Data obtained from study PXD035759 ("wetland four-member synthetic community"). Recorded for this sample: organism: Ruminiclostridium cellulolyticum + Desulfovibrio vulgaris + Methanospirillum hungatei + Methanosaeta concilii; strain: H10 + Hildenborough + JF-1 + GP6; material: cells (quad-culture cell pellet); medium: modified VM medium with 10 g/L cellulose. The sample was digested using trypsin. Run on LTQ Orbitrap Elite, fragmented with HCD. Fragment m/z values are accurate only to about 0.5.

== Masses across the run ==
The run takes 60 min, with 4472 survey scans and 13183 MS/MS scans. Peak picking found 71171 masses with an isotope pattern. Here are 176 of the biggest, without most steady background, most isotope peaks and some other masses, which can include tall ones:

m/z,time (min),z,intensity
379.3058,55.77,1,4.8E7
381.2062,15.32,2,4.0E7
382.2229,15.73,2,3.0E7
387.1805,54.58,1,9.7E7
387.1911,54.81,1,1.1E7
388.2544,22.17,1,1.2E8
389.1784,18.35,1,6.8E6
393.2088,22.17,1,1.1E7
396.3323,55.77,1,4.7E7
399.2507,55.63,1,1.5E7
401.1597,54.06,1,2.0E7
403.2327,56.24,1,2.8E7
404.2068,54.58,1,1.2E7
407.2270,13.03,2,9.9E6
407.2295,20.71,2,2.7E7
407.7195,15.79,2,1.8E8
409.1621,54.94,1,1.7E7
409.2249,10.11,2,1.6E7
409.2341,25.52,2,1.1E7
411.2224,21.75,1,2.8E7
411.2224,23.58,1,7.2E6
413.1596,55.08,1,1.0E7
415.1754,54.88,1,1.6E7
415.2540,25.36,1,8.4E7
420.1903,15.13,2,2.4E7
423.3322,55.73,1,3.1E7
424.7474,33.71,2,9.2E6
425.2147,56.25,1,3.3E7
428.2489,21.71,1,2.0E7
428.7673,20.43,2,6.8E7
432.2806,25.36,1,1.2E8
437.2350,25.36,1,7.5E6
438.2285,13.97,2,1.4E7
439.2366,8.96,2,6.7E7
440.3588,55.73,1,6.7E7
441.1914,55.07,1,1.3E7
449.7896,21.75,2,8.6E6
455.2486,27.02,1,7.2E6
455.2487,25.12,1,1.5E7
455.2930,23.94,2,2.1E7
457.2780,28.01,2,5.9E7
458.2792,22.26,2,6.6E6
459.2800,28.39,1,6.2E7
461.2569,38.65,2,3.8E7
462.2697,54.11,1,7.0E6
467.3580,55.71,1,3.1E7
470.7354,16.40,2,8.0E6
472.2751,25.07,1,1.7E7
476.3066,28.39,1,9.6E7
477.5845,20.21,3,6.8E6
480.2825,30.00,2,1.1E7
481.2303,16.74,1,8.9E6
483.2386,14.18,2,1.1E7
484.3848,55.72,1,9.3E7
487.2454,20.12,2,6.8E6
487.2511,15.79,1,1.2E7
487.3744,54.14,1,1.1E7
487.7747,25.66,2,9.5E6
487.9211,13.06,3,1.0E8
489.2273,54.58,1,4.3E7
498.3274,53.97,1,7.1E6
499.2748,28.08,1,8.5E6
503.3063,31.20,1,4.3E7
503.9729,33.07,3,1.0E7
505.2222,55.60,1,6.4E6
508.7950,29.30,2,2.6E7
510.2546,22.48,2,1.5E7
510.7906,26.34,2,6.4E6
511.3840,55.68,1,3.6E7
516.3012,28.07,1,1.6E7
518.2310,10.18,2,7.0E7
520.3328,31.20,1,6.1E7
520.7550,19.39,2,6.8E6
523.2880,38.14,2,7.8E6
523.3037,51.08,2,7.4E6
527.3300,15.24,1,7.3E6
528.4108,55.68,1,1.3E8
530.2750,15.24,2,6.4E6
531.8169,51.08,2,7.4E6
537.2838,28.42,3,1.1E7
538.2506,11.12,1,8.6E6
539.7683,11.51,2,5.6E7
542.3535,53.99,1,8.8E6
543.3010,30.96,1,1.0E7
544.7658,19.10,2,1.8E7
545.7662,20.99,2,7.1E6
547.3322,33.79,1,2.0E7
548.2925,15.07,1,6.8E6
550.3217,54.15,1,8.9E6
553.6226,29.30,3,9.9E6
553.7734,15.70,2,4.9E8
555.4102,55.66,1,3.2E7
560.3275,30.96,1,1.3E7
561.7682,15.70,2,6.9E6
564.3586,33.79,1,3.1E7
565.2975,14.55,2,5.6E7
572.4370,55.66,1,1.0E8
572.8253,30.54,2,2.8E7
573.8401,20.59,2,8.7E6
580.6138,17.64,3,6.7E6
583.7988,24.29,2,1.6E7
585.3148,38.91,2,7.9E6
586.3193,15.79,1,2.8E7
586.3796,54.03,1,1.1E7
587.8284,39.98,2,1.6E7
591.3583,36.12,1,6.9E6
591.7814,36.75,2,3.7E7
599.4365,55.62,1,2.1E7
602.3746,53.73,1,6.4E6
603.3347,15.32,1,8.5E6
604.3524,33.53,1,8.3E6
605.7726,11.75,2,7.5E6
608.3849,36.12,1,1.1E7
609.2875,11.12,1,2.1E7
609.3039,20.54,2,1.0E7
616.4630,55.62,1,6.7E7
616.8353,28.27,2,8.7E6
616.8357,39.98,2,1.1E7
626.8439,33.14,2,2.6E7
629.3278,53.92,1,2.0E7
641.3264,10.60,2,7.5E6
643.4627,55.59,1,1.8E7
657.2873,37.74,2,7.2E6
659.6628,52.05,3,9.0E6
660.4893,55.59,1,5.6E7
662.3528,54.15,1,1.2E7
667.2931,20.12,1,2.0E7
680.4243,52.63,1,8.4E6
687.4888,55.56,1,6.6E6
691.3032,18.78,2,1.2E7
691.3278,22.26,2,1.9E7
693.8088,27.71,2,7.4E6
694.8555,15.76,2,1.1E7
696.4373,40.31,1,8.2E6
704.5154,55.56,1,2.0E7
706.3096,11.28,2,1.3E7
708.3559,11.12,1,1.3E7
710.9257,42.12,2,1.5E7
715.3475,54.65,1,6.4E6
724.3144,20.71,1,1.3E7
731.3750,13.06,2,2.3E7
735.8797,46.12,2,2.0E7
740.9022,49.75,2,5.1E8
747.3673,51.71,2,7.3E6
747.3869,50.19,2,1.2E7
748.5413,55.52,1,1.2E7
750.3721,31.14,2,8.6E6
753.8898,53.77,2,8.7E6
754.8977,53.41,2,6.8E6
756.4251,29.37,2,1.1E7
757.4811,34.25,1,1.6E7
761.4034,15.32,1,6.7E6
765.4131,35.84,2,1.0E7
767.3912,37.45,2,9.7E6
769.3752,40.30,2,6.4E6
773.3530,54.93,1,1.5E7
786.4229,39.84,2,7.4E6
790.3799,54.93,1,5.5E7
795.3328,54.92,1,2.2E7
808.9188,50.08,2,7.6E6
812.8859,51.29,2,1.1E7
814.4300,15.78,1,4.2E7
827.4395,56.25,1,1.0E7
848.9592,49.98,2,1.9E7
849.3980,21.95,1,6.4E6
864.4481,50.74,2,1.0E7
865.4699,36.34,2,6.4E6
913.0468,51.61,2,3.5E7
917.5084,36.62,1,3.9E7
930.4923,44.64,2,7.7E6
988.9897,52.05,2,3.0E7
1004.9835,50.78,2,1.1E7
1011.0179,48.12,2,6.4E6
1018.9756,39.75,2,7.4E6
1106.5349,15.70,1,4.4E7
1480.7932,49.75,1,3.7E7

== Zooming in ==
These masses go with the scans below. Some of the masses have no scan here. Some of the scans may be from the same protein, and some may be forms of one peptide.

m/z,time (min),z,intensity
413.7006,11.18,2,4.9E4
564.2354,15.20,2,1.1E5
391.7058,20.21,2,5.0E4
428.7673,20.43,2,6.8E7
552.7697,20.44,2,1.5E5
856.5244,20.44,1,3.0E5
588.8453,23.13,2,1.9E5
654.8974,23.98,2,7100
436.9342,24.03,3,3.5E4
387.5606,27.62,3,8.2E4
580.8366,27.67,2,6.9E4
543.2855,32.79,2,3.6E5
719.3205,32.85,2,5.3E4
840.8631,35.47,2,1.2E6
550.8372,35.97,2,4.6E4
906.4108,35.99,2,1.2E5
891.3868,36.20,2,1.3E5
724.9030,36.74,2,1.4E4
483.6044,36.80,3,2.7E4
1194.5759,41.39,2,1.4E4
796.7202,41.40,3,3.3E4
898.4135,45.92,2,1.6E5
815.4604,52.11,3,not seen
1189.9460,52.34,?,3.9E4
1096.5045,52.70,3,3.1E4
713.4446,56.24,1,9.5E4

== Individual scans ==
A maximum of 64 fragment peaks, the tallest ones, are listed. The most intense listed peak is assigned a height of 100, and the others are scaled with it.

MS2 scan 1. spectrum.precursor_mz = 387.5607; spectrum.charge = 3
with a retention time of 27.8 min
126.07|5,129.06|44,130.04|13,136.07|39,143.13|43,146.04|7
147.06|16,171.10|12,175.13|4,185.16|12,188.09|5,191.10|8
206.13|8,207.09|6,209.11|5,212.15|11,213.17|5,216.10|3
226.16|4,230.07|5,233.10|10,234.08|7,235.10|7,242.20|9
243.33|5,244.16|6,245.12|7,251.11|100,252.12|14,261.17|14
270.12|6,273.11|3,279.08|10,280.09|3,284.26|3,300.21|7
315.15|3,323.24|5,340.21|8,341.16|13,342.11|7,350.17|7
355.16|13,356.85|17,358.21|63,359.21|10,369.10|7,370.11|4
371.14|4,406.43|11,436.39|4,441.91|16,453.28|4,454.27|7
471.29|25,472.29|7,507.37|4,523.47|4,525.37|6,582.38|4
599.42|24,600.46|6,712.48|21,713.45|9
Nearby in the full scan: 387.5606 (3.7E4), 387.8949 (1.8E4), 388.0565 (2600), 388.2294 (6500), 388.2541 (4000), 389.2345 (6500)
Peak labels: {"y1+ +K": 147.06, "y2+ +N": 261.17, "y3+ +P": 358.21, "y4+ +L": 471.29, "y5+ +K": 599.42, "y5++": 300.21, "y6+ +I": 712.48, "y6++": 356.85, "y7++ +V": 406.43, "y9++ +YA": 523.47, "b2+ +DY": 279.08, "b3+ +A": 350.17, "y1-H2O+": 129.06, "y2-NH3+": 244.16, "y3-H2O+": 340.21, "y3-NH3+": 341.16, "y4-H2O+": 453.28, "y4-NH3+": 454.27, "a2+": 251.11, "y8++ or b8-H2O++": 441.91, "imm(Y)": 136.07, "y3+ 13C": 359.21, "y4+ 13C": 472.29, "y5+ 13C": 600.46, "y6+ 13C": 713.45}
Proposed peptide: DYAVIKLPNK (confidence 0.99)

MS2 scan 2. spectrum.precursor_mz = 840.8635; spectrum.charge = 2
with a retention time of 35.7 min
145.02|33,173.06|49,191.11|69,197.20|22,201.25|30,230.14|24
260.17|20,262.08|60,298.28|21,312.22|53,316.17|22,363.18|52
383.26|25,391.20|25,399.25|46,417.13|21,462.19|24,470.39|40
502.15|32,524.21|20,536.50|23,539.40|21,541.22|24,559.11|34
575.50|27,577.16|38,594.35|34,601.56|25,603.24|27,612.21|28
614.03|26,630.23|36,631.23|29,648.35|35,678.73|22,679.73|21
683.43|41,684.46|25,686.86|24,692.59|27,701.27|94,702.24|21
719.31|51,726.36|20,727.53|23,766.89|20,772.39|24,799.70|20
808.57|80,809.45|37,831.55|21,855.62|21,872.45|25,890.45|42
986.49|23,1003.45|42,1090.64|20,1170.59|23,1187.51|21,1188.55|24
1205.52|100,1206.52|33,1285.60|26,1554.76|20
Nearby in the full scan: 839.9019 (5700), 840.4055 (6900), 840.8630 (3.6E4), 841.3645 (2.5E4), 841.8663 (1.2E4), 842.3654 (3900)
Peak labels: {"y2+ +GD": 191.11, "y3+ +A": 262.08, "y4+ +T": 363.18, "b3+ +TGT": 260.17, "b5+ +SD": 462.19, "b6+ +D": 577.16, "b7+ +A": 648.35, "b8+ +A": 719.31, "b10+ +GN": 890.45, "b11+ +L": 1003.45, "b13+ +SD": 1205.52, "b7-H2O+": 630.23, "b8-H2O+": 701.27, "b10-H2O+": 872.45, "b11-NH3+": 986.49, "b13-H2O+": 1187.51, "b13-NH3+": 1188.55, "b8-H2O+ 13C": 702.24, "b13+ 13C": 1206.52}
Proposed peptide: TGTSDDAAGNLSDLTAGD (confidence 0.99)

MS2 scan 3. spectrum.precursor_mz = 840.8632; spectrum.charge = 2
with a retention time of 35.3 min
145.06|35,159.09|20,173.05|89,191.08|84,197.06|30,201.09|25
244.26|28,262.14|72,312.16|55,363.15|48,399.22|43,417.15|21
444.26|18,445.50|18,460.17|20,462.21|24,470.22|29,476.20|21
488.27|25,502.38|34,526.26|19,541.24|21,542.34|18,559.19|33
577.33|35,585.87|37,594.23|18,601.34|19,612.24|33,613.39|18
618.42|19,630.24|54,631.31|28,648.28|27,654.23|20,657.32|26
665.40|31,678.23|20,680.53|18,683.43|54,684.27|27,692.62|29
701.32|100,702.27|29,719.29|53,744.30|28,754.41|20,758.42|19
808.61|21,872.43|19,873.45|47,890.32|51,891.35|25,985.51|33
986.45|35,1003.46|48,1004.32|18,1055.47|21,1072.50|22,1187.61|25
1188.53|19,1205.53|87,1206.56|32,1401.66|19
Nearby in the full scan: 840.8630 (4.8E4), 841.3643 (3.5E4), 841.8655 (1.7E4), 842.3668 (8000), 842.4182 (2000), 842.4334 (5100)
Same precursor as scan 2 and at about the same time. Shared peaks include that scan's b7+, b8+, b10+, b11+, b13+, y2+, y3+ and y4+.
Peak labels: {"y2+ +GD": 191.08, "y3+ +A": 262.14, "y4+ +T": 363.15, "y5+ +L": 476.20, "y7+ +SD": 678.23, "b2+ +TG": 159.09, "b5+ +TSD": 462.21, "b6+ +D": 577.33, "b7+ +A": 648.28, "b8+ +A": 719.29, "b10+ +GN": 890.32, "b11+ +L": 1003.46, "b13+ +SD": 1205.53, "b5-H2O+": 444.26, "b6-H2O+": 559.19, "b7-H2O+": 630.24, "b8-H2O+": 701.32, "b10-H2O+": 872.43, "b11-NH3+": 986.45, "b12-H2O+": 1072.50, "b15-H2O+": 1401.66, "b7-H2O+ 13C": 631.31, "b8-H2O+ 13C": 702.27, "b10+ 13C": 891.35, "b11+ 13C": 1004.32, "b13+ 13C": 1206.56}
Proposed peptide: TGTSDDAAGNLSDLTAGD (confidence 0.99)

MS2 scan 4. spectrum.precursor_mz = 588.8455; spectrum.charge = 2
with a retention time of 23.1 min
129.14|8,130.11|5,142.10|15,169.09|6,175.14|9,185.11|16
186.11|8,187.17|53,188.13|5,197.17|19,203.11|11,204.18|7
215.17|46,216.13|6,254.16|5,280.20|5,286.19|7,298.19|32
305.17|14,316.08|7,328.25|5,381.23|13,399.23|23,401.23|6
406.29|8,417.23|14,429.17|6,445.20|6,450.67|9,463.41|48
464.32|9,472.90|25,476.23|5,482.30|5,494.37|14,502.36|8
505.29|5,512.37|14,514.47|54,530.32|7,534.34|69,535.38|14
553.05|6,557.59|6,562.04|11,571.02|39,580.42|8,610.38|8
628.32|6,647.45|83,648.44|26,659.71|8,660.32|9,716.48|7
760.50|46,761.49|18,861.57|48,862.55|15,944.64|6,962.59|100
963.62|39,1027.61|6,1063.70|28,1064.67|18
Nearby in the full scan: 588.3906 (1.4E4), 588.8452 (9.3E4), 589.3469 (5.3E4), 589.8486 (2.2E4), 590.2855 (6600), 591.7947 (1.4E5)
Peak labels: {"y2+ +GK": 204.18, "y3+ +T": 305.17, "y4+ +T": 406.29, "y5+ +G": 463.41, "y6+ +A": 534.34, "y7+ +I": 647.45, "y8+ +L": 760.50, "y9+ +T": 861.57, "y10+ +T": 962.59, "y11+ +T": 1063.70, "b2+ +IT": 215.17, "b4+ +TT": 417.23, "b5+ +L": 530.32, "y1-H2O+": 129.14, "y5-H2O+": 445.20, "y10-H2O+": 944.64, "y10-H2O++": 472.90, "b2-H2O+": 197.17, "b3-H2O+": 298.19, "b4-H2O+": 399.23, "b5-H2O+": 512.37, "a2+": 187.17, "a5+": 502.36, "y5+ 13C": 464.32, "y6+ 13C": 535.38, "y7+ 13C": 648.44, "y8+ 13C": 761.49, "y9+ 13C": 862.55, "y10+ 13C": 963.62, "y11+ 13C": 1064.67}
Proposed peptide: ITTTLIAGTTGK (confidence 0.99)

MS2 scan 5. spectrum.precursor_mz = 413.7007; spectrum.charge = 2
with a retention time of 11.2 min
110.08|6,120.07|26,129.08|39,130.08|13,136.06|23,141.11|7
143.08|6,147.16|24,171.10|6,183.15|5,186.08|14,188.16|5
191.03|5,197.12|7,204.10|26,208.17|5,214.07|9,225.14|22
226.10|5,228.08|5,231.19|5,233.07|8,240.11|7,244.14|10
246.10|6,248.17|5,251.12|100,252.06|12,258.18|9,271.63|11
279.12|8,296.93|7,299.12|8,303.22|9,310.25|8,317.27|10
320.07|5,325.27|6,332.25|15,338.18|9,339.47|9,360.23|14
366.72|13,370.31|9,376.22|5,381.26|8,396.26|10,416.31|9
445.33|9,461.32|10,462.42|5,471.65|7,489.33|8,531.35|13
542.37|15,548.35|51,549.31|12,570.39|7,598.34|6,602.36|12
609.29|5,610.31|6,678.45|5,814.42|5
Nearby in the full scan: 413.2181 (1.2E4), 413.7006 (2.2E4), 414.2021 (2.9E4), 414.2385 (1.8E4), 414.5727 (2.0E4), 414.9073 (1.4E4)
Peak labels: {"y1+ +K": 147.16, "y2+ +G": 204.10, "y3+ +V": 303.22, "y4+ +G": 360.23, "y5+ +T": 461.32, "y5++": 231.19, "y6+ +S": 548.35, "b2+ +DY": 279.12, "y1-H2O+": 129.08, "y2-H2O+": 186.08, "y6-NH3+": 531.35, "a2+": 251.12, "a3+": 338.18, "imm(Y)": 136.06, "y6+ 13C": 549.31}
Proposed peptide: DYSTGVGK (confidence 0.99)

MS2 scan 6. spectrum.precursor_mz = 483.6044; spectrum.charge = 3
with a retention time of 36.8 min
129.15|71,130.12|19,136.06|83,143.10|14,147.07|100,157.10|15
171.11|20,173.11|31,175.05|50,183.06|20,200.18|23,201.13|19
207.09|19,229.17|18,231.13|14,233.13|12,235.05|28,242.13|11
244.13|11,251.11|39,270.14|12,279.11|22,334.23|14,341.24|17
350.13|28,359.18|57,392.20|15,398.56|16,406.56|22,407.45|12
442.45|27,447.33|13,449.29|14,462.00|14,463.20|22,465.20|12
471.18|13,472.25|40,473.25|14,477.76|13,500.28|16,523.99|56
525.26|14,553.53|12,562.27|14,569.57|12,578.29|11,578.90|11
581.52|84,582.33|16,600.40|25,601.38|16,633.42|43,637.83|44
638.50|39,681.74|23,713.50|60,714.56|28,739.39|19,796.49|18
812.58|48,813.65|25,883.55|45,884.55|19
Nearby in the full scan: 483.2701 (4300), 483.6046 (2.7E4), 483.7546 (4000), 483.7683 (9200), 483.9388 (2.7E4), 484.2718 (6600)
Peak labels: {"y1+ +K": 147.07, "y3+ +PN[+0.9840]": 359.18, "y4+ +L": 472.25, "y5+ +K": 600.40, "y6+ +I": 713.50, "y7+ +V": 812.58, "y8+ +A": 883.55, "y8++": 442.45, "y9++ +Y": 523.99, "y10++ +D": 581.52, "y11++ +L": 637.83, "b2+ +SS": 175.05, "y1-H2O+": 129.15, "y2-H2O+": 244.13, "b3-H2O+": 270.14, "prec-H2O+++": 477.76, "imm(Y)": 136.06, "y4+ 13C": 473.25, "y6+ 13C": 714.56, "y7+ 13C": 813.65, "y8+ 13C": 884.55}
Proposed peptide: SSLDYAVIKLPN[+0.9840]K (confidence 0.98)

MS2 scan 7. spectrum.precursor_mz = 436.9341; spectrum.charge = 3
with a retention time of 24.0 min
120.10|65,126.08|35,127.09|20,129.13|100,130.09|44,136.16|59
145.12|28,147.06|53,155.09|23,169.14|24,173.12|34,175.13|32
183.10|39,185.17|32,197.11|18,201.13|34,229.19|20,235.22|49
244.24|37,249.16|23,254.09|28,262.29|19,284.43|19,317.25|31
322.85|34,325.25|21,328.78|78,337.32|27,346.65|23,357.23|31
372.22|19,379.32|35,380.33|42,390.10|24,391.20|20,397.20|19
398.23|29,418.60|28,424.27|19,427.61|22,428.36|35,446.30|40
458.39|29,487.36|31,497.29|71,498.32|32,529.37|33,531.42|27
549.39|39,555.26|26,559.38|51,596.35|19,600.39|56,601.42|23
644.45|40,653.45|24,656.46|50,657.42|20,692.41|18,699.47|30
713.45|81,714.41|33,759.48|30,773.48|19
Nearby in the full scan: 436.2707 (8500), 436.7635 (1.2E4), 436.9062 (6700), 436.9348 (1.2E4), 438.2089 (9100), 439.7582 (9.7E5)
Peak labels: {"y1+ +K": 147.06, "y3+ +GL": 317.25, "y4+ +E": 446.30, "y5+ +I": 559.38, "y6+ +P": 656.46, "y6++": 328.78, "y7+ +G": 713.45, "y7++": 357.23, "b2+ +TA": 173.12, "b4+ +KP": 398.23, "b5+ +V": 497.29, "b5++": 249.16, "b6+ +V": 596.35, "b7+ +G": 653.45, "y1-H2O+": 129.13, "b2-H2O+": 155.09, "a2+": 145.12, "b5+ 13C": 498.32, "y6+ 13C": 657.42, "y7+ 13C": 714.41}
Proposed peptide: TAKPVVGPIEGLK (confidence 0.99)

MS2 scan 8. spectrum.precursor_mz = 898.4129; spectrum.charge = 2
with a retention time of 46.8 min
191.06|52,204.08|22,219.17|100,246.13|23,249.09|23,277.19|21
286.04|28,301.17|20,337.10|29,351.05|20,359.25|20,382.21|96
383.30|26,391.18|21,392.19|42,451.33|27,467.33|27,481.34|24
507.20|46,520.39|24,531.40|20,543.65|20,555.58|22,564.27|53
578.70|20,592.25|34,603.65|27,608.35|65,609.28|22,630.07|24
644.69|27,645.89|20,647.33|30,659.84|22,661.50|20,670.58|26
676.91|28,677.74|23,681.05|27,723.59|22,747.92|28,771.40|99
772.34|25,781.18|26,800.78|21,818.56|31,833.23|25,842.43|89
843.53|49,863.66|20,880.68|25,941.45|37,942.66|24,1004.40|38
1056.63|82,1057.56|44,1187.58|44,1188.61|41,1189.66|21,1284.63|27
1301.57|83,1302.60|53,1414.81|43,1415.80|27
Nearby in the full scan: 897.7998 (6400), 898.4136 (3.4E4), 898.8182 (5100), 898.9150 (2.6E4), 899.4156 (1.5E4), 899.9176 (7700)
Peak labels: {"y2+ +GK": 204.08, "y4+ +ST": 392.19, "y5+ +D": 507.20, "y6+ +T": 608.35, "y7+ +Y": 771.40, "y8+ +A": 842.43, "y9+ +V": 941.45, "y10+ +D": 1056.63, "y11+ +M": 1187.58, "y12+ +N": 1301.57, "y13+ +L": 1414.81, "b2+ +AF": 219.17, "b3+ +Y": 382.21, "y12-NH3+": 1284.63, "b5-NH3+": 592.25, "a2+": 191.06, "a4+": 467.33, "b3+ 13C": 383.30, "y7+ 13C": 772.34, "y8+ 13C": 843.53, "y10+ 13C": 1057.56, "y12+ 13C": 1302.60, "y13+ 13C": 1415.80}
Proposed peptide: AFYLNMDVAYTDSTGK (confidence 0.99)

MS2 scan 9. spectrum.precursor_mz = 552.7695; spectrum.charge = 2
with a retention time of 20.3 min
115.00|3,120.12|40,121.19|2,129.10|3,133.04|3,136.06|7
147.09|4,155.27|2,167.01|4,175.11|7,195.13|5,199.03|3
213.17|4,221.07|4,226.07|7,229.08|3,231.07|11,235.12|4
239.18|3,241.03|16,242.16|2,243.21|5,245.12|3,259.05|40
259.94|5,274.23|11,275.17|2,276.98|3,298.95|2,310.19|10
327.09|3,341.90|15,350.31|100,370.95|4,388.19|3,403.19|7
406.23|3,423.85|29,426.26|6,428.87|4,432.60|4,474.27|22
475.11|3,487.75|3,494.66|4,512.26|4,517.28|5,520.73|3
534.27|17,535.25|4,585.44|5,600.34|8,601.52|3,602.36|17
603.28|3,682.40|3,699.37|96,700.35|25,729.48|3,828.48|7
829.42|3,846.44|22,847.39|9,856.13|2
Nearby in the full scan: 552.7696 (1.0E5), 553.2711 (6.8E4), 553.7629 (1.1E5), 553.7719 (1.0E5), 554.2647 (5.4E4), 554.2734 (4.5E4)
Peak labels: {"y1+ +R": 175.11, "y2+ +V": 274.23, "y3+ +E": 403.19, "y4+ +A": 474.27, "y5+ +Q": 602.36, "y6+ +P": 699.37, "y6++": 350.31, "y7+ +F": 846.44, "y7++": 423.85, "b2+ +EE": 259.05, "b3+ +F": 406.23, "y6-NH3+": 682.40, "y7-H2O+": 828.48, "b2-H2O+": 241.03, "b3-H2O+": 388.19, "a2+": 231.07, "imm(F)": 120.12, "y4+ 13C": 475.11, "y6+ 13C": 700.35, "y7+ 13C": 847.39}
Proposed peptide: EEFPQAEVR (confidence 0.99)

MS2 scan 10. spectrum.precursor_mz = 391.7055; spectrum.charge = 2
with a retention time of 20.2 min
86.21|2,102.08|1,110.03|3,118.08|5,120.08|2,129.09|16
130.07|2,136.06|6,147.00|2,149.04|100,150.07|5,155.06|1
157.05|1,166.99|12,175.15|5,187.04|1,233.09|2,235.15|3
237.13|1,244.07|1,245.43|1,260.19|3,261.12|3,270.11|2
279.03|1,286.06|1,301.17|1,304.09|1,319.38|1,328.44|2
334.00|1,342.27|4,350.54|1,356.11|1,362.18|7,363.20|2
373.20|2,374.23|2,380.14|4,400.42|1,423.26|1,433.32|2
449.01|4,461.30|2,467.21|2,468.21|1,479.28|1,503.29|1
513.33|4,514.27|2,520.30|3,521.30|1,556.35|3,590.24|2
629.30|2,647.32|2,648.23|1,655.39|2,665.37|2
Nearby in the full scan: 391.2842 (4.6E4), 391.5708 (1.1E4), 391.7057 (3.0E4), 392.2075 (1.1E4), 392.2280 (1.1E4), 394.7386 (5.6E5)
Peak labels: {"y1+ +V": 118.08, "y2+ +G": 175.15, "b3+ +EIH": 380.14, "b3-H2O+": 362.18, "b4-H2O+": 461.30, "b5-H2O+": 590.24, "b6-H2O+": 647.32, "imm(H)": 110.03, "b3-H2O+ 13C": 363.20, "b6-H2O+ 13C": 648.23}
Proposed peptide: EIHVEGV (confidence 0.70)

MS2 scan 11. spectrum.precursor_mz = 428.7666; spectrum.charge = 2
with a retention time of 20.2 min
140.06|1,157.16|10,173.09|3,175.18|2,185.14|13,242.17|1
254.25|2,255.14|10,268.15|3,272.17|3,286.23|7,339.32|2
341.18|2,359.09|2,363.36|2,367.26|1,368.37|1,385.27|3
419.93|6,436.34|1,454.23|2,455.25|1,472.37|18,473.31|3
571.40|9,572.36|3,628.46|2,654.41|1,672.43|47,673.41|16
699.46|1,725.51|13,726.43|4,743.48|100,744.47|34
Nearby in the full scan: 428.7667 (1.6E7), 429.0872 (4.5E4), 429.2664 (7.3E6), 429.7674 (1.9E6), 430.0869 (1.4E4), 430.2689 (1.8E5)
Peak labels: {"y1+ +R": 175.18, "y2+ +P": 272.17, "y3+ +L": 385.27, "y6+ +KET": 743.48, "b4+": 472.37, "y1-H2O+": 157.16, "y2-NH3+": 255.14, "y6-H2O+": 725.51, "y6-H2O++": 363.36, "b4-H2O+": 454.23, "prec-H2O++": 419.93, "b4+ 13C": 473.31, "y6+ 13C": 744.47}
Proposed peptide: IKETLPR (confidence 0.85)

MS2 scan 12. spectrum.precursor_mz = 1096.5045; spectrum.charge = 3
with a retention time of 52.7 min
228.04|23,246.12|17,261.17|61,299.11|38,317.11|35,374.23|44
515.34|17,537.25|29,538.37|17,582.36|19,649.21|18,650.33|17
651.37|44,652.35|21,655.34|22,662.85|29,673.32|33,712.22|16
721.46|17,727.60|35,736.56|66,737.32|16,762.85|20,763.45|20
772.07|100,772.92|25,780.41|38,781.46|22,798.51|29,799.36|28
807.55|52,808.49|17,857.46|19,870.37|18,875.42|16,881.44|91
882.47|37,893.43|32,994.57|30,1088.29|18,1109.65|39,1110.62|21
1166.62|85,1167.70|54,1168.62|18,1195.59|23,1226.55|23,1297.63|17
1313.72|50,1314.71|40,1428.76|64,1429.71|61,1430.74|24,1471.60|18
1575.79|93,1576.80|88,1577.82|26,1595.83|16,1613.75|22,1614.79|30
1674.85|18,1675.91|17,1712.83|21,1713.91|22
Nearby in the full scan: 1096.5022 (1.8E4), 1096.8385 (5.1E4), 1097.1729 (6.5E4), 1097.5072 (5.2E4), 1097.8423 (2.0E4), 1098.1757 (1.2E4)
Peak labels: {"y2+ +NK": 261.17, "y3+ +I": 374.23, "y4+ +Y": 537.25, "y5+ +N": 651.37, "y6+ +E": 780.41, "y7+ +T": 881.44, "y8+ +I": 994.57, "y9+ +D": 1109.65, "y10+ +G": 1166.62, "y11+ +F": 1313.72, "y12+ +D": 1428.76, "y13+ +F": 1575.79, "y14+ +V": 1674.85, "b3+ +SGT": 246.12, "b4+ +A": 317.11, "b6+ +PT": 515.34, "b8+ +SA": 673.32, "b10+ +GY": 893.43, "b14+": 1195.59, "b16+ +FE": 1471.60, "b16++": 736.56, "b17++ +A": 772.07, "b18+ +A": 1613.75, "b18++": 807.55, "b19+ +V": 1712.83, "b3-H2O+": 228.04, "b4-H2O+": 299.11, "b8-H2O+": 655.34, "b10-H2O+": 875.42, "b16-H2O++": 727.60, "b17-H2O++": 762.85, "b18-H2O++": 798.51, "y5+ 13C": 652.35, "y6+ 13C": 781.46, "y7+ 13C": 882.47, "y9+ 13C": 1110.62, "y10+ 13C": 1167.70, "y11+ 13C": 1314.71, "y12+ 13C": 1429.71, "y13+ 13C": 1576.80, "y14+ 13C": 1675.91, "b19+ 13C": 1713.91}
Proposed peptide: SGTAPTSAGYGSGTFEAAVFDFGDITENYINK (confidence 0.99)

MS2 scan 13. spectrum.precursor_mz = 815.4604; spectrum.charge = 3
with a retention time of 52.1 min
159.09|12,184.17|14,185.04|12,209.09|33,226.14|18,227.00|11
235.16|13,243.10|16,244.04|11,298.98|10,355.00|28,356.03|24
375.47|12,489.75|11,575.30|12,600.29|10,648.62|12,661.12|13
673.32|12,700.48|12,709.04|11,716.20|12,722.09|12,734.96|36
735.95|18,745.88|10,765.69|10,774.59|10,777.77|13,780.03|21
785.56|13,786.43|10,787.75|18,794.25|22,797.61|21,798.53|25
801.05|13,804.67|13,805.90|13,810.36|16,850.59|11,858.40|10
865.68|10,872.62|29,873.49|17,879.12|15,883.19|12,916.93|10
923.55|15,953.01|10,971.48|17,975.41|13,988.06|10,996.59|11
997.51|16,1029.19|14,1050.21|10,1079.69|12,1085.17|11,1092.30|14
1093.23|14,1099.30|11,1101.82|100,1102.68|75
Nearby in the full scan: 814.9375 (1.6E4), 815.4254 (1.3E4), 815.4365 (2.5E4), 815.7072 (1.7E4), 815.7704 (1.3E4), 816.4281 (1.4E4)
Peak labels: none made
Proposed peptide: no peptide assigned

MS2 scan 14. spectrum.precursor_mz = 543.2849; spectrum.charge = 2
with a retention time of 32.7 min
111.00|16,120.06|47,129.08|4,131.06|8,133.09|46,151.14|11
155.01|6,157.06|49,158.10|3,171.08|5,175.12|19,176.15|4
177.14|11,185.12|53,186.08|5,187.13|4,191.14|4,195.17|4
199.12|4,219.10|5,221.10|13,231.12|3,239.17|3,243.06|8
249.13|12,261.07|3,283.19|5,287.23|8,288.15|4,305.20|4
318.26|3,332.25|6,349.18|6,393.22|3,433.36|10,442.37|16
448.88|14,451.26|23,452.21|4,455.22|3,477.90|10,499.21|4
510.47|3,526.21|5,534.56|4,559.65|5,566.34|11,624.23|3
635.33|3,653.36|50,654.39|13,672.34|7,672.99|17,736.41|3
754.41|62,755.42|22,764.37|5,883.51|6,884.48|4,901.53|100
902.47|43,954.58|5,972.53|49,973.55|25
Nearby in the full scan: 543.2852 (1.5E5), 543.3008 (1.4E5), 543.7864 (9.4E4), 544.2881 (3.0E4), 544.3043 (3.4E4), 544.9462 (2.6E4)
Peak labels: {"y1+ +R": 175.12, "y3+ +YI": 451.26, "y4+ +D": 566.34, "y5+ +S": 653.36, "y6+ +T": 754.41, "y7+ +F": 901.53, "y8+ +A": 972.53, "b2+ +IA": 185.12, "b3+ +F": 332.25, "y6-H2O+": 736.41, "y7-H2O++": 442.37, "y8-H2O+": 954.58, "y8-H2O++": 477.90, "a2+ or y1-H2O+": 157.06, "b4+ or y3-H2O+": 433.36, "imm(F)": 120.06, "y3+ 13C": 452.21, "y5+ 13C": 654.39, "y6+ 13C": 755.42, "y7+ 13C": 902.47, "y8+ 13C": 973.55}
Proposed peptide: IAFTSDYIR (confidence 0.99)

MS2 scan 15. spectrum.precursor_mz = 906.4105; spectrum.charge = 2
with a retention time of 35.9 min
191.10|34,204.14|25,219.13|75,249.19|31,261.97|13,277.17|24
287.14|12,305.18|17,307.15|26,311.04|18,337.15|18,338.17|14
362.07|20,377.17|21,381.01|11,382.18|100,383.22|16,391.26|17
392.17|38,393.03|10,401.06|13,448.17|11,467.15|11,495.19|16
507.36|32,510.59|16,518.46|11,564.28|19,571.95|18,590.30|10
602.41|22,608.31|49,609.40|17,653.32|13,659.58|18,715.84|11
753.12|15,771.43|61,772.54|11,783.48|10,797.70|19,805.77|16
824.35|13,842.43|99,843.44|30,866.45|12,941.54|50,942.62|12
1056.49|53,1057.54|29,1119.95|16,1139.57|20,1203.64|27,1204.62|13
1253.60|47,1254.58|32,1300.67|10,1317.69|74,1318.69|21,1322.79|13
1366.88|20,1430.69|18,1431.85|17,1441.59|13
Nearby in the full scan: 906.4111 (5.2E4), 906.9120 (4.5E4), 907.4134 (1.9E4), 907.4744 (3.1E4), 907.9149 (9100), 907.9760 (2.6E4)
Against scan 8, the neutral mass is about 16.00 Da heavier. The peaks in common include scan 8's y2+, y4+, y5+, y6+, y7+, y8+, y9+ and y10+. Moved by the same mass: that scan's y11+ to 1203.64, y12+ to 1317.69, y13+ to 1430.69.
Peak labels: {"y2+ +GK": 204.14, "y3+ +T": 305.18, "y4+ +S": 392.17, "y5+ +D": 507.36, "y6+ +T": 608.31, "y7+ +Y": 771.43, "y8+ +A": 842.43, "y9+ +V": 941.54, "y10+ +D": 1056.49, "y11+ +M[+15.9949]": 1203.64, "y11++": 602.41, "y12+ +N": 1317.69, "y12++": 659.58, "y13+ +L": 1430.69, "y13++": 715.84, "b2+ +AF": 219.13, "b3+ +Y": 382.18, "b4+ +L": 495.19, "y3-H2O+": 287.14, "y6-H2O+": 590.30, "a2+": 191.10, "b3+ 13C": 383.22, "y4+ 13C": 393.03, "y7+ 13C": 772.54, "y8+ 13C": 843.44, "y9+ 13C": 942.62, "y10+ 13C": 1057.54, "y12+ 13C": 1318.69, "y13+ 13C": 1431.85}
Proposed peptide: AFYLNM[+15.9949]DVAYTDSTGK (confidence 0.99)

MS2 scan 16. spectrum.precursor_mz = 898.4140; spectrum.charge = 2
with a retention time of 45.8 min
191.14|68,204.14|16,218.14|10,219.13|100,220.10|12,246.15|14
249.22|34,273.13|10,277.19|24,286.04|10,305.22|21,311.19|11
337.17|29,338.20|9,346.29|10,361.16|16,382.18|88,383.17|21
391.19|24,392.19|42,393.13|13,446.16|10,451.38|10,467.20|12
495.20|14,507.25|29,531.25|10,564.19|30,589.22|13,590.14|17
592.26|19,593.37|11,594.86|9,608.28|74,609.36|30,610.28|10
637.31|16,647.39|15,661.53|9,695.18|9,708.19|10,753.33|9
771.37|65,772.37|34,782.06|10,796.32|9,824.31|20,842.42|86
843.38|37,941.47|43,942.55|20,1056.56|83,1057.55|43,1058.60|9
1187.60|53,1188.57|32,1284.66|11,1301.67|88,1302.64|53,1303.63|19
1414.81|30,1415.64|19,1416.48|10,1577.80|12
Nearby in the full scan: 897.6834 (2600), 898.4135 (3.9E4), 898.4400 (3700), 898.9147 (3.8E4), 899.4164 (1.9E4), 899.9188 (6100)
Same precursor as scan 8. Shared peaks include that scan's y6+, y7+, y8+, y9+, y10+, y11+, y12+ and y13+.
Peak labels: {"y2+ +GK": 204.14, "y3+ +T": 305.22, "y4+ +S": 392.19, "y5+ +D": 507.25, "y6+ +T": 608.28, "y7+ +Y": 771.37, "y8+ +A": 842.42, "y9+ +V": 941.47, "y10+ +D": 1056.56, "y11+ +M": 1187.60, "y12+ +N": 1301.67, "y13+ +L": 1414.81, "y14+ +Y": 1577.80, "b2+ +AF": 219.13, "b3+ +Y": 382.18, "b4+ +L": 495.20, "b5+ +N": 609.36, "y7-H2O+": 753.33, "y12-NH3+": 1284.66, "b5-NH3+": 592.26, "a2+": 191.14, "a4+": 467.20, "b3+ 13C": 383.17, "y4+ 13C": 393.13, "b5+ 13C": 610.28, "y7+ 13C": 772.37, "y8+ 13C": 843.38, "y9+ 13C": 942.55, "y10+ 13C": 1057.55, "y12+ 13C": 1302.64, "y13+ 13C": 1415.64}
Proposed peptide: AFYLNMDVAYTDSTGK (confidence 0.99)

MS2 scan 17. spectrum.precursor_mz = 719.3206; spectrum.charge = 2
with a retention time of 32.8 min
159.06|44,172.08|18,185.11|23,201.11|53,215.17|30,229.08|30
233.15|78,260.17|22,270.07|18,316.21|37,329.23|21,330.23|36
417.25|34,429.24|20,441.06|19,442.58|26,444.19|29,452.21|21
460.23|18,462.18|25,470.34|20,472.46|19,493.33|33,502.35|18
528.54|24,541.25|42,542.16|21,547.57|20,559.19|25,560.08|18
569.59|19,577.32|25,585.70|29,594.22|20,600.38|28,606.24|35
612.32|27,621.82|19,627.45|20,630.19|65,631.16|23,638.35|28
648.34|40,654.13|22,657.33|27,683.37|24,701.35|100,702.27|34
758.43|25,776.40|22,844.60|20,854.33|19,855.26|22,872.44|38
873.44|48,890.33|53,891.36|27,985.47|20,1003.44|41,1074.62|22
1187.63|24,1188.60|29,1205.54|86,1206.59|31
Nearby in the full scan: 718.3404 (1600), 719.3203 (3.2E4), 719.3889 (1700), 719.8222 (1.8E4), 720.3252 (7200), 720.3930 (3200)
Compared with scan 3, this peptide measures about 243.09 Da lighter. Recurring here: scan 3's b2+, b5+, b6+, b7+, b10+, b11+ and b13+. Shifted by that mass: scan 3's y5+ to 233.15 (y2+ here).
Peak labels: {"y2+ +LT": 233.15, "b2+ +TG": 159.06, "b3+ +T": 260.17, "b5+ +SD": 462.18, "b6+ +D": 577.32, "b7+ +A": 648.34, "b9+ +AG": 776.40, "b10+ +N": 890.33, "b11+ +L": 1003.44, "b13+ +SD": 1205.54, "y2-H2O+": 215.17, "b4-H2O+": 329.23, "b5-H2O+": 444.19, "b6-H2O+": 559.19, "b7-H2O+": 630.19, "b11-H2O+": 985.47, "b7-H2O+ 13C": 631.16, "b10+ 13C": 891.36, "b13+ 13C": 1206.59}
Proposed peptide: TGTSDDAAGNLSDLT (confidence 0.99)

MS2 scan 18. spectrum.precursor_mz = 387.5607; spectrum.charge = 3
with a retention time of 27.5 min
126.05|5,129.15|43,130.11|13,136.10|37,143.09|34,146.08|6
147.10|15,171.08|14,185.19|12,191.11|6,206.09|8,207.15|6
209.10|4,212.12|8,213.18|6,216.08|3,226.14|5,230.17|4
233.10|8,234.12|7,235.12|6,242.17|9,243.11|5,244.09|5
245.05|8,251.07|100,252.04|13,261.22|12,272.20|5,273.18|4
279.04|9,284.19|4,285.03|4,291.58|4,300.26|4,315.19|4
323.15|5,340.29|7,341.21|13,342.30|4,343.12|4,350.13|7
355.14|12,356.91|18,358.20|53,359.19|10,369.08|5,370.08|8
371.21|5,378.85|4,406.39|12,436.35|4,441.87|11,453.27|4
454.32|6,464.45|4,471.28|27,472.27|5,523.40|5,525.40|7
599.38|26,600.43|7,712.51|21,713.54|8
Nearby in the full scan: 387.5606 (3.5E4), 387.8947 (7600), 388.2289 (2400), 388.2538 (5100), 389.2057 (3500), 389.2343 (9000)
The same precursor as scan 1 and at about the same time. Shared peaks include that scan's y3+, y4+, y5+, y5++, y6+, y6++, y7++ and y9++.
Peak labels: {"y1+ +K": 147.10, "y2+ +N": 261.22, "y3+ +P": 358.20, "y4+ +L": 471.28, "y5+ +K": 599.38, "y5++": 300.26, "y6+ +I": 712.51, "y6++": 356.91, "y7++ +V": 406.39, "y9++ +YA": 523.40, "b2+ +DY": 279.04, "b3+ +A": 350.13, "y1-H2O+": 129.15, "y2-NH3+": 244.09, "y3-NH3+": 341.21, "y4-H2O+": 453.27, "a2+": 251.07, "y8++ or b8-H2O++": 441.87, "imm(Y)": 136.10, "y3+ 13C": 359.19, "y4+ 13C": 472.27, "y5+ 13C": 600.43, "y6+ 13C": 713.54}
Proposed peptide: DYAVIKLPNK (confidence 0.99)

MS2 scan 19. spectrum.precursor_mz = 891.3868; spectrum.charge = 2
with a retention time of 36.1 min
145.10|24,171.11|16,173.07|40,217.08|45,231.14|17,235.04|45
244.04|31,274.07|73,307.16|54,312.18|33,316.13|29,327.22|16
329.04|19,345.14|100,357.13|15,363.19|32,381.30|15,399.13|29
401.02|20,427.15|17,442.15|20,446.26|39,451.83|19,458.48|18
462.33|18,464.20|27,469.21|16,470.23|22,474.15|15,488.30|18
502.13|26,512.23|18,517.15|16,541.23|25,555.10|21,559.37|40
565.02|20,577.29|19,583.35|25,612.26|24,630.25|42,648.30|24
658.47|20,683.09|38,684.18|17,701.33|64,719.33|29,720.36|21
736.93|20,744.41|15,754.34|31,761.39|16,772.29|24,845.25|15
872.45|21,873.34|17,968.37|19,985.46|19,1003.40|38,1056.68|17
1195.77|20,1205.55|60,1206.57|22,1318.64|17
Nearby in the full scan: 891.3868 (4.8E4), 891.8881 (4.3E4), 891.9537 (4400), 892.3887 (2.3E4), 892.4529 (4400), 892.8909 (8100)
Compared with scan 2, the neutral mass is about 101.05 Da heavier. Recurring here: scan 2's b5+, b7+, b8+ and b11+. Shifted by that mass: scan 2's y3+ to 363.19 (y4+ here), y4+ to 464.20 (y5+ here).
Peak labels: {"y2+ +DT": 235.04, "y4+ +AG": 363.19, "y5+ +T": 464.20, "y13+": 1205.55, "b5+": 462.33, "b7+ +DA": 648.30, "b8+ +A": 719.33, "b11+ +GNL": 1003.40, "b14+ +SDL": 1318.64, "y2-H2O+": 217.08, "y3-H2O+": 274.07, "y4-H2O+": 345.14, "y8-H2O+": 761.39, "b7-H2O+": 630.25, "b8-H2O+": 701.33, "b11-H2O+": 985.46, "y6+ or b6+": 577.29, "y13+ 13C": 1206.57}
Proposed peptide: TGTSDDAAGNLSDLTAGDT (confidence 0.99)

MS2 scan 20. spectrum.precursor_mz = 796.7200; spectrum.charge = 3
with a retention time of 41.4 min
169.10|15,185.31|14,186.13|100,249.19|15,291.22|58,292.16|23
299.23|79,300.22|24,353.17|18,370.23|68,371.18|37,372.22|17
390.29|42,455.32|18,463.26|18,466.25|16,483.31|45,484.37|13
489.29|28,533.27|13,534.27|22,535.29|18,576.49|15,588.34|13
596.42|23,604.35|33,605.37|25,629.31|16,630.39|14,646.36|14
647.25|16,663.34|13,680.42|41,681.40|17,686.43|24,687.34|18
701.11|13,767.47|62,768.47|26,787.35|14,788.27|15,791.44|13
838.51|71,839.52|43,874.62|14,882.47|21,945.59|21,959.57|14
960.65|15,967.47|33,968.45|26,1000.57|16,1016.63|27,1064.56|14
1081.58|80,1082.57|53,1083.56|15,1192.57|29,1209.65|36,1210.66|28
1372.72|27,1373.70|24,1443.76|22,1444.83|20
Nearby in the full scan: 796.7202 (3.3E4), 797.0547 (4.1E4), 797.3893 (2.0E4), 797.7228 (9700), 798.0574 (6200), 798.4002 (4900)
Peak labels: {"y3+ +GSK": 291.22, "y4+ +V": 390.29, "y5+ +V": 489.29, "y6+ +D": 604.35, "y7+ +Y": 767.47, "y8+ +A": 838.51, "y9+ +E": 967.47, "y10+ +N": 1081.58, "y11+ +Q": 1209.65, "y12+ +Y": 1372.72, "y13+ +A": 1443.76, "b2+ +AN": 186.13, "b3+ +I": 299.23, "b4+ +A": 370.23, "b5+ +I": 483.31, "b6+ +Y": 646.36, "b8+ +NN": 874.62, "b9+ +A": 945.59, "b10+ +A": 1016.63, "y10-NH3+": 1064.56, "y11-NH3+": 1192.57, "y11-H2O++": 596.42, "b2-NH3+": 169.10, "b4-NH3+": 353.17, "b5-NH3+": 466.25, "b6-NH3+": 629.31, "a5+": 455.32, "b5+ 13C": 484.37, "y7+ 13C": 768.47, "y8+ 13C": 839.52, "y9+ 13C": 968.45, "y10+ 13C": 1082.57, "y11+ 13C": 1210.66, "y12+ 13C": 1373.70, "y13+ 13C": 1444.83}
Proposed peptide: ANIAIYNNAAYQNEAYDVVGSK (confidence 0.99)

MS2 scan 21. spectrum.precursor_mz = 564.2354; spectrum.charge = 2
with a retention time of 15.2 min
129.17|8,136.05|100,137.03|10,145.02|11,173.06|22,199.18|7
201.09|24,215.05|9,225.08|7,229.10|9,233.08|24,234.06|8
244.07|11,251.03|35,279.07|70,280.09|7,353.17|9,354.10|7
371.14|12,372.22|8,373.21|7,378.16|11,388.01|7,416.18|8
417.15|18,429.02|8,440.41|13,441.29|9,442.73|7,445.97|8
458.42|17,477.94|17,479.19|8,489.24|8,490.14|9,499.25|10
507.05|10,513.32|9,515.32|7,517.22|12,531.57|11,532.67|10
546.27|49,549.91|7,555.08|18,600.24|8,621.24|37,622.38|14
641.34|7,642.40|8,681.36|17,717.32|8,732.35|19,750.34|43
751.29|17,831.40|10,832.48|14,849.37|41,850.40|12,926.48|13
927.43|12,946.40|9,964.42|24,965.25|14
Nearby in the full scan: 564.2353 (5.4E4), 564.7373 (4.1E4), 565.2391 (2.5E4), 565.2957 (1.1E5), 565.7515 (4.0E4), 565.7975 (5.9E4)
Peak labels: {"y2+ +TN": 234.06, "y3+ +H": 371.14, "y5+ +YS": 621.24, "y6+ +E": 750.34, "y7+ +V": 849.37, "y8+ +D": 964.42, "b2+ +YD": 279.07, "b3+ +V": 378.16, "y3-H2O+": 353.17, "y7-H2O+": 831.40, "y7-H2O++": 416.18, "y8-H2O+": 946.40, "b4-H2O+": 489.24, "a2+": 251.03, "prec-H2O++": 555.08, "y5+ 13C": 622.38, "y6+ 13C": 751.29, "y7+ 13C": 850.40, "y8+ 13C": 965.25}
Proposed peptide: YDVEYSHTN (confidence 0.99)

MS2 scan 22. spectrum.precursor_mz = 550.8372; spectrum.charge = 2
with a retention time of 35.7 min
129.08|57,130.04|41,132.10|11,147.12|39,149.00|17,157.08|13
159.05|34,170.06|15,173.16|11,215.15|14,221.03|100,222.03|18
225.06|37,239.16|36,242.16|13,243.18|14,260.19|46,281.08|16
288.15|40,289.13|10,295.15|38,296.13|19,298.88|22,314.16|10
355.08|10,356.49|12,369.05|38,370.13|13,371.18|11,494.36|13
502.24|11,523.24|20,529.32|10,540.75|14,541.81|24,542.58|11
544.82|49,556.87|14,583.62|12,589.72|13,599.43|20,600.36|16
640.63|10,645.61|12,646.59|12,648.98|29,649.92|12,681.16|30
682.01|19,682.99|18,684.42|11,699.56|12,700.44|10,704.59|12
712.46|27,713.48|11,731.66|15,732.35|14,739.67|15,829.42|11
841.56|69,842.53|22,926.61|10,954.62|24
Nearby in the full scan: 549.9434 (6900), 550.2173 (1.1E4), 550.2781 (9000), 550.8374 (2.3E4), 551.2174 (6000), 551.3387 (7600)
Peak labels: {"y1+ +K": 147.12, "b2+ +KN": 243.18, "b6+": 712.46, "b8+ +LE": 954.62, "y1-H2O+": 129.08, "b2-H2O+": 225.06, "a2+": 215.15, "prec-H2O++": 541.81, "b6+ 13C": 713.48}
Proposed peptide: KNIVKELEK (confidence 0.25); else KNIVKEELK (confidence 0.15)
The order of two neighbouring residues is in doubt.

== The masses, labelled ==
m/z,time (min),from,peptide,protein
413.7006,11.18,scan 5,DYSTGVGK,Uncharacterized protein (B8I7L6)
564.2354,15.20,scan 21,YDVEYSHTN,Uncharacterized protein (B8I7L6)
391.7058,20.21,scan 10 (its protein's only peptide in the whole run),EIHVEGV (uncertain),"PEGA domain-containing protein (F4BTU2), if the peptide is right (rests on one peptide)"
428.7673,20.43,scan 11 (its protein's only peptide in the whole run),IKETLPR,tRNA carboxymethyluridine synthase (F4BW40) (rests on one peptide)
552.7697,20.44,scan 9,EEFPQAEVR,cbiK
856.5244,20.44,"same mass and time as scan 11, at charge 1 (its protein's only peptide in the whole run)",IKETLPR,tRNA carboxymethyluridine synthase (F4BW40) (rests on one peptide)
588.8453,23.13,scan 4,ITTTLIAGTTGK,Uncharacterized protein (B8I7L6)
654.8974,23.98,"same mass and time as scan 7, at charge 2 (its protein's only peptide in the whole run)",TAKPVVGPIEGLK,Putative outer membrane protein (B8I275) (rests on one peptide)
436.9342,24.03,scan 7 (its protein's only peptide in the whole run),TAKPVVGPIEGLK,Putative outer membrane protein (B8I275) (rests on one peptide)
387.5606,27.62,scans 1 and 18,DYAVIKLPNK,Uncharacterized protein (B8I7L6)
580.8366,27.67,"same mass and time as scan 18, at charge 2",DYAVIKLPNK,Uncharacterized protein (B8I7L6)
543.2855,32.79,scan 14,IAFTSDYIR,cbiK
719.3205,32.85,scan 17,TGTSDDAAGNLSDLT,Uncharacterized protein (B8I7L6)
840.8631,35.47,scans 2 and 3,TGTSDDAAGNLSDLTAGD,Uncharacterized protein (B8I7L6)
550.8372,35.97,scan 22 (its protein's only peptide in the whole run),KNIVKELEK (only a guess),"L-aspartate oxidase (B8I2A4), if the peptide is right (rests on one peptide)"
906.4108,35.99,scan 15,AFYLNM[+15.9949]DVAYTDSTGK,Uncharacterized protein (B8I7L6)
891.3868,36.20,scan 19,TGTSDDAAGNLSDLTAGDT,Uncharacterized protein (B8I7L6)
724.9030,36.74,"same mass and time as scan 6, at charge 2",SSLDYAVIKLPN[+0.9840]K,Uncharacterized protein (B8I7L6)
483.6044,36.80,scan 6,SSLDYAVIKLPN[+0.9840]K,Uncharacterized protein (B8I7L6)
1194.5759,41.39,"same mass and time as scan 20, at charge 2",ANIAIYNNAAYQNEAYDVVGSK,Uncharacterized protein (B8I7L6)
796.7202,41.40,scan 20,ANIAIYNNAAYQNEAYDVVGSK,Uncharacterized protein (B8I7L6)
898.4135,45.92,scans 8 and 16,AFYLNMDVAYTDSTGK,Uncharacterized protein (B8I7L6)
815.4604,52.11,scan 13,unknown,-
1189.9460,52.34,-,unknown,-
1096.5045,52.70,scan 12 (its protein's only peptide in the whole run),SGTAPTSAGYGSGTFEAAVFDFGDITENYINK,Glycoside hydrolase family 18 (B8I276) (rests on one peptide)
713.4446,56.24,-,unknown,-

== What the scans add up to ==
- Scans 1, 2, 3, 4, 5, 6, 8, 15, 16, 17, 18, 19, 20 and 21: 10 peptides of Uncharacterized protein (Ccel_2789, B8I7L6). These scans cover residues 53-64, 77-85, 105-126, 159-166, 184-202, 228-243 and 325-337 of its 370 residues.
- Scans 9 and 14: 2 peptides of Cobalt chelatase (cbiK, F4BXX2, Methanothrix soehngenii). These scans cover residues 59-76 of its 309 residues.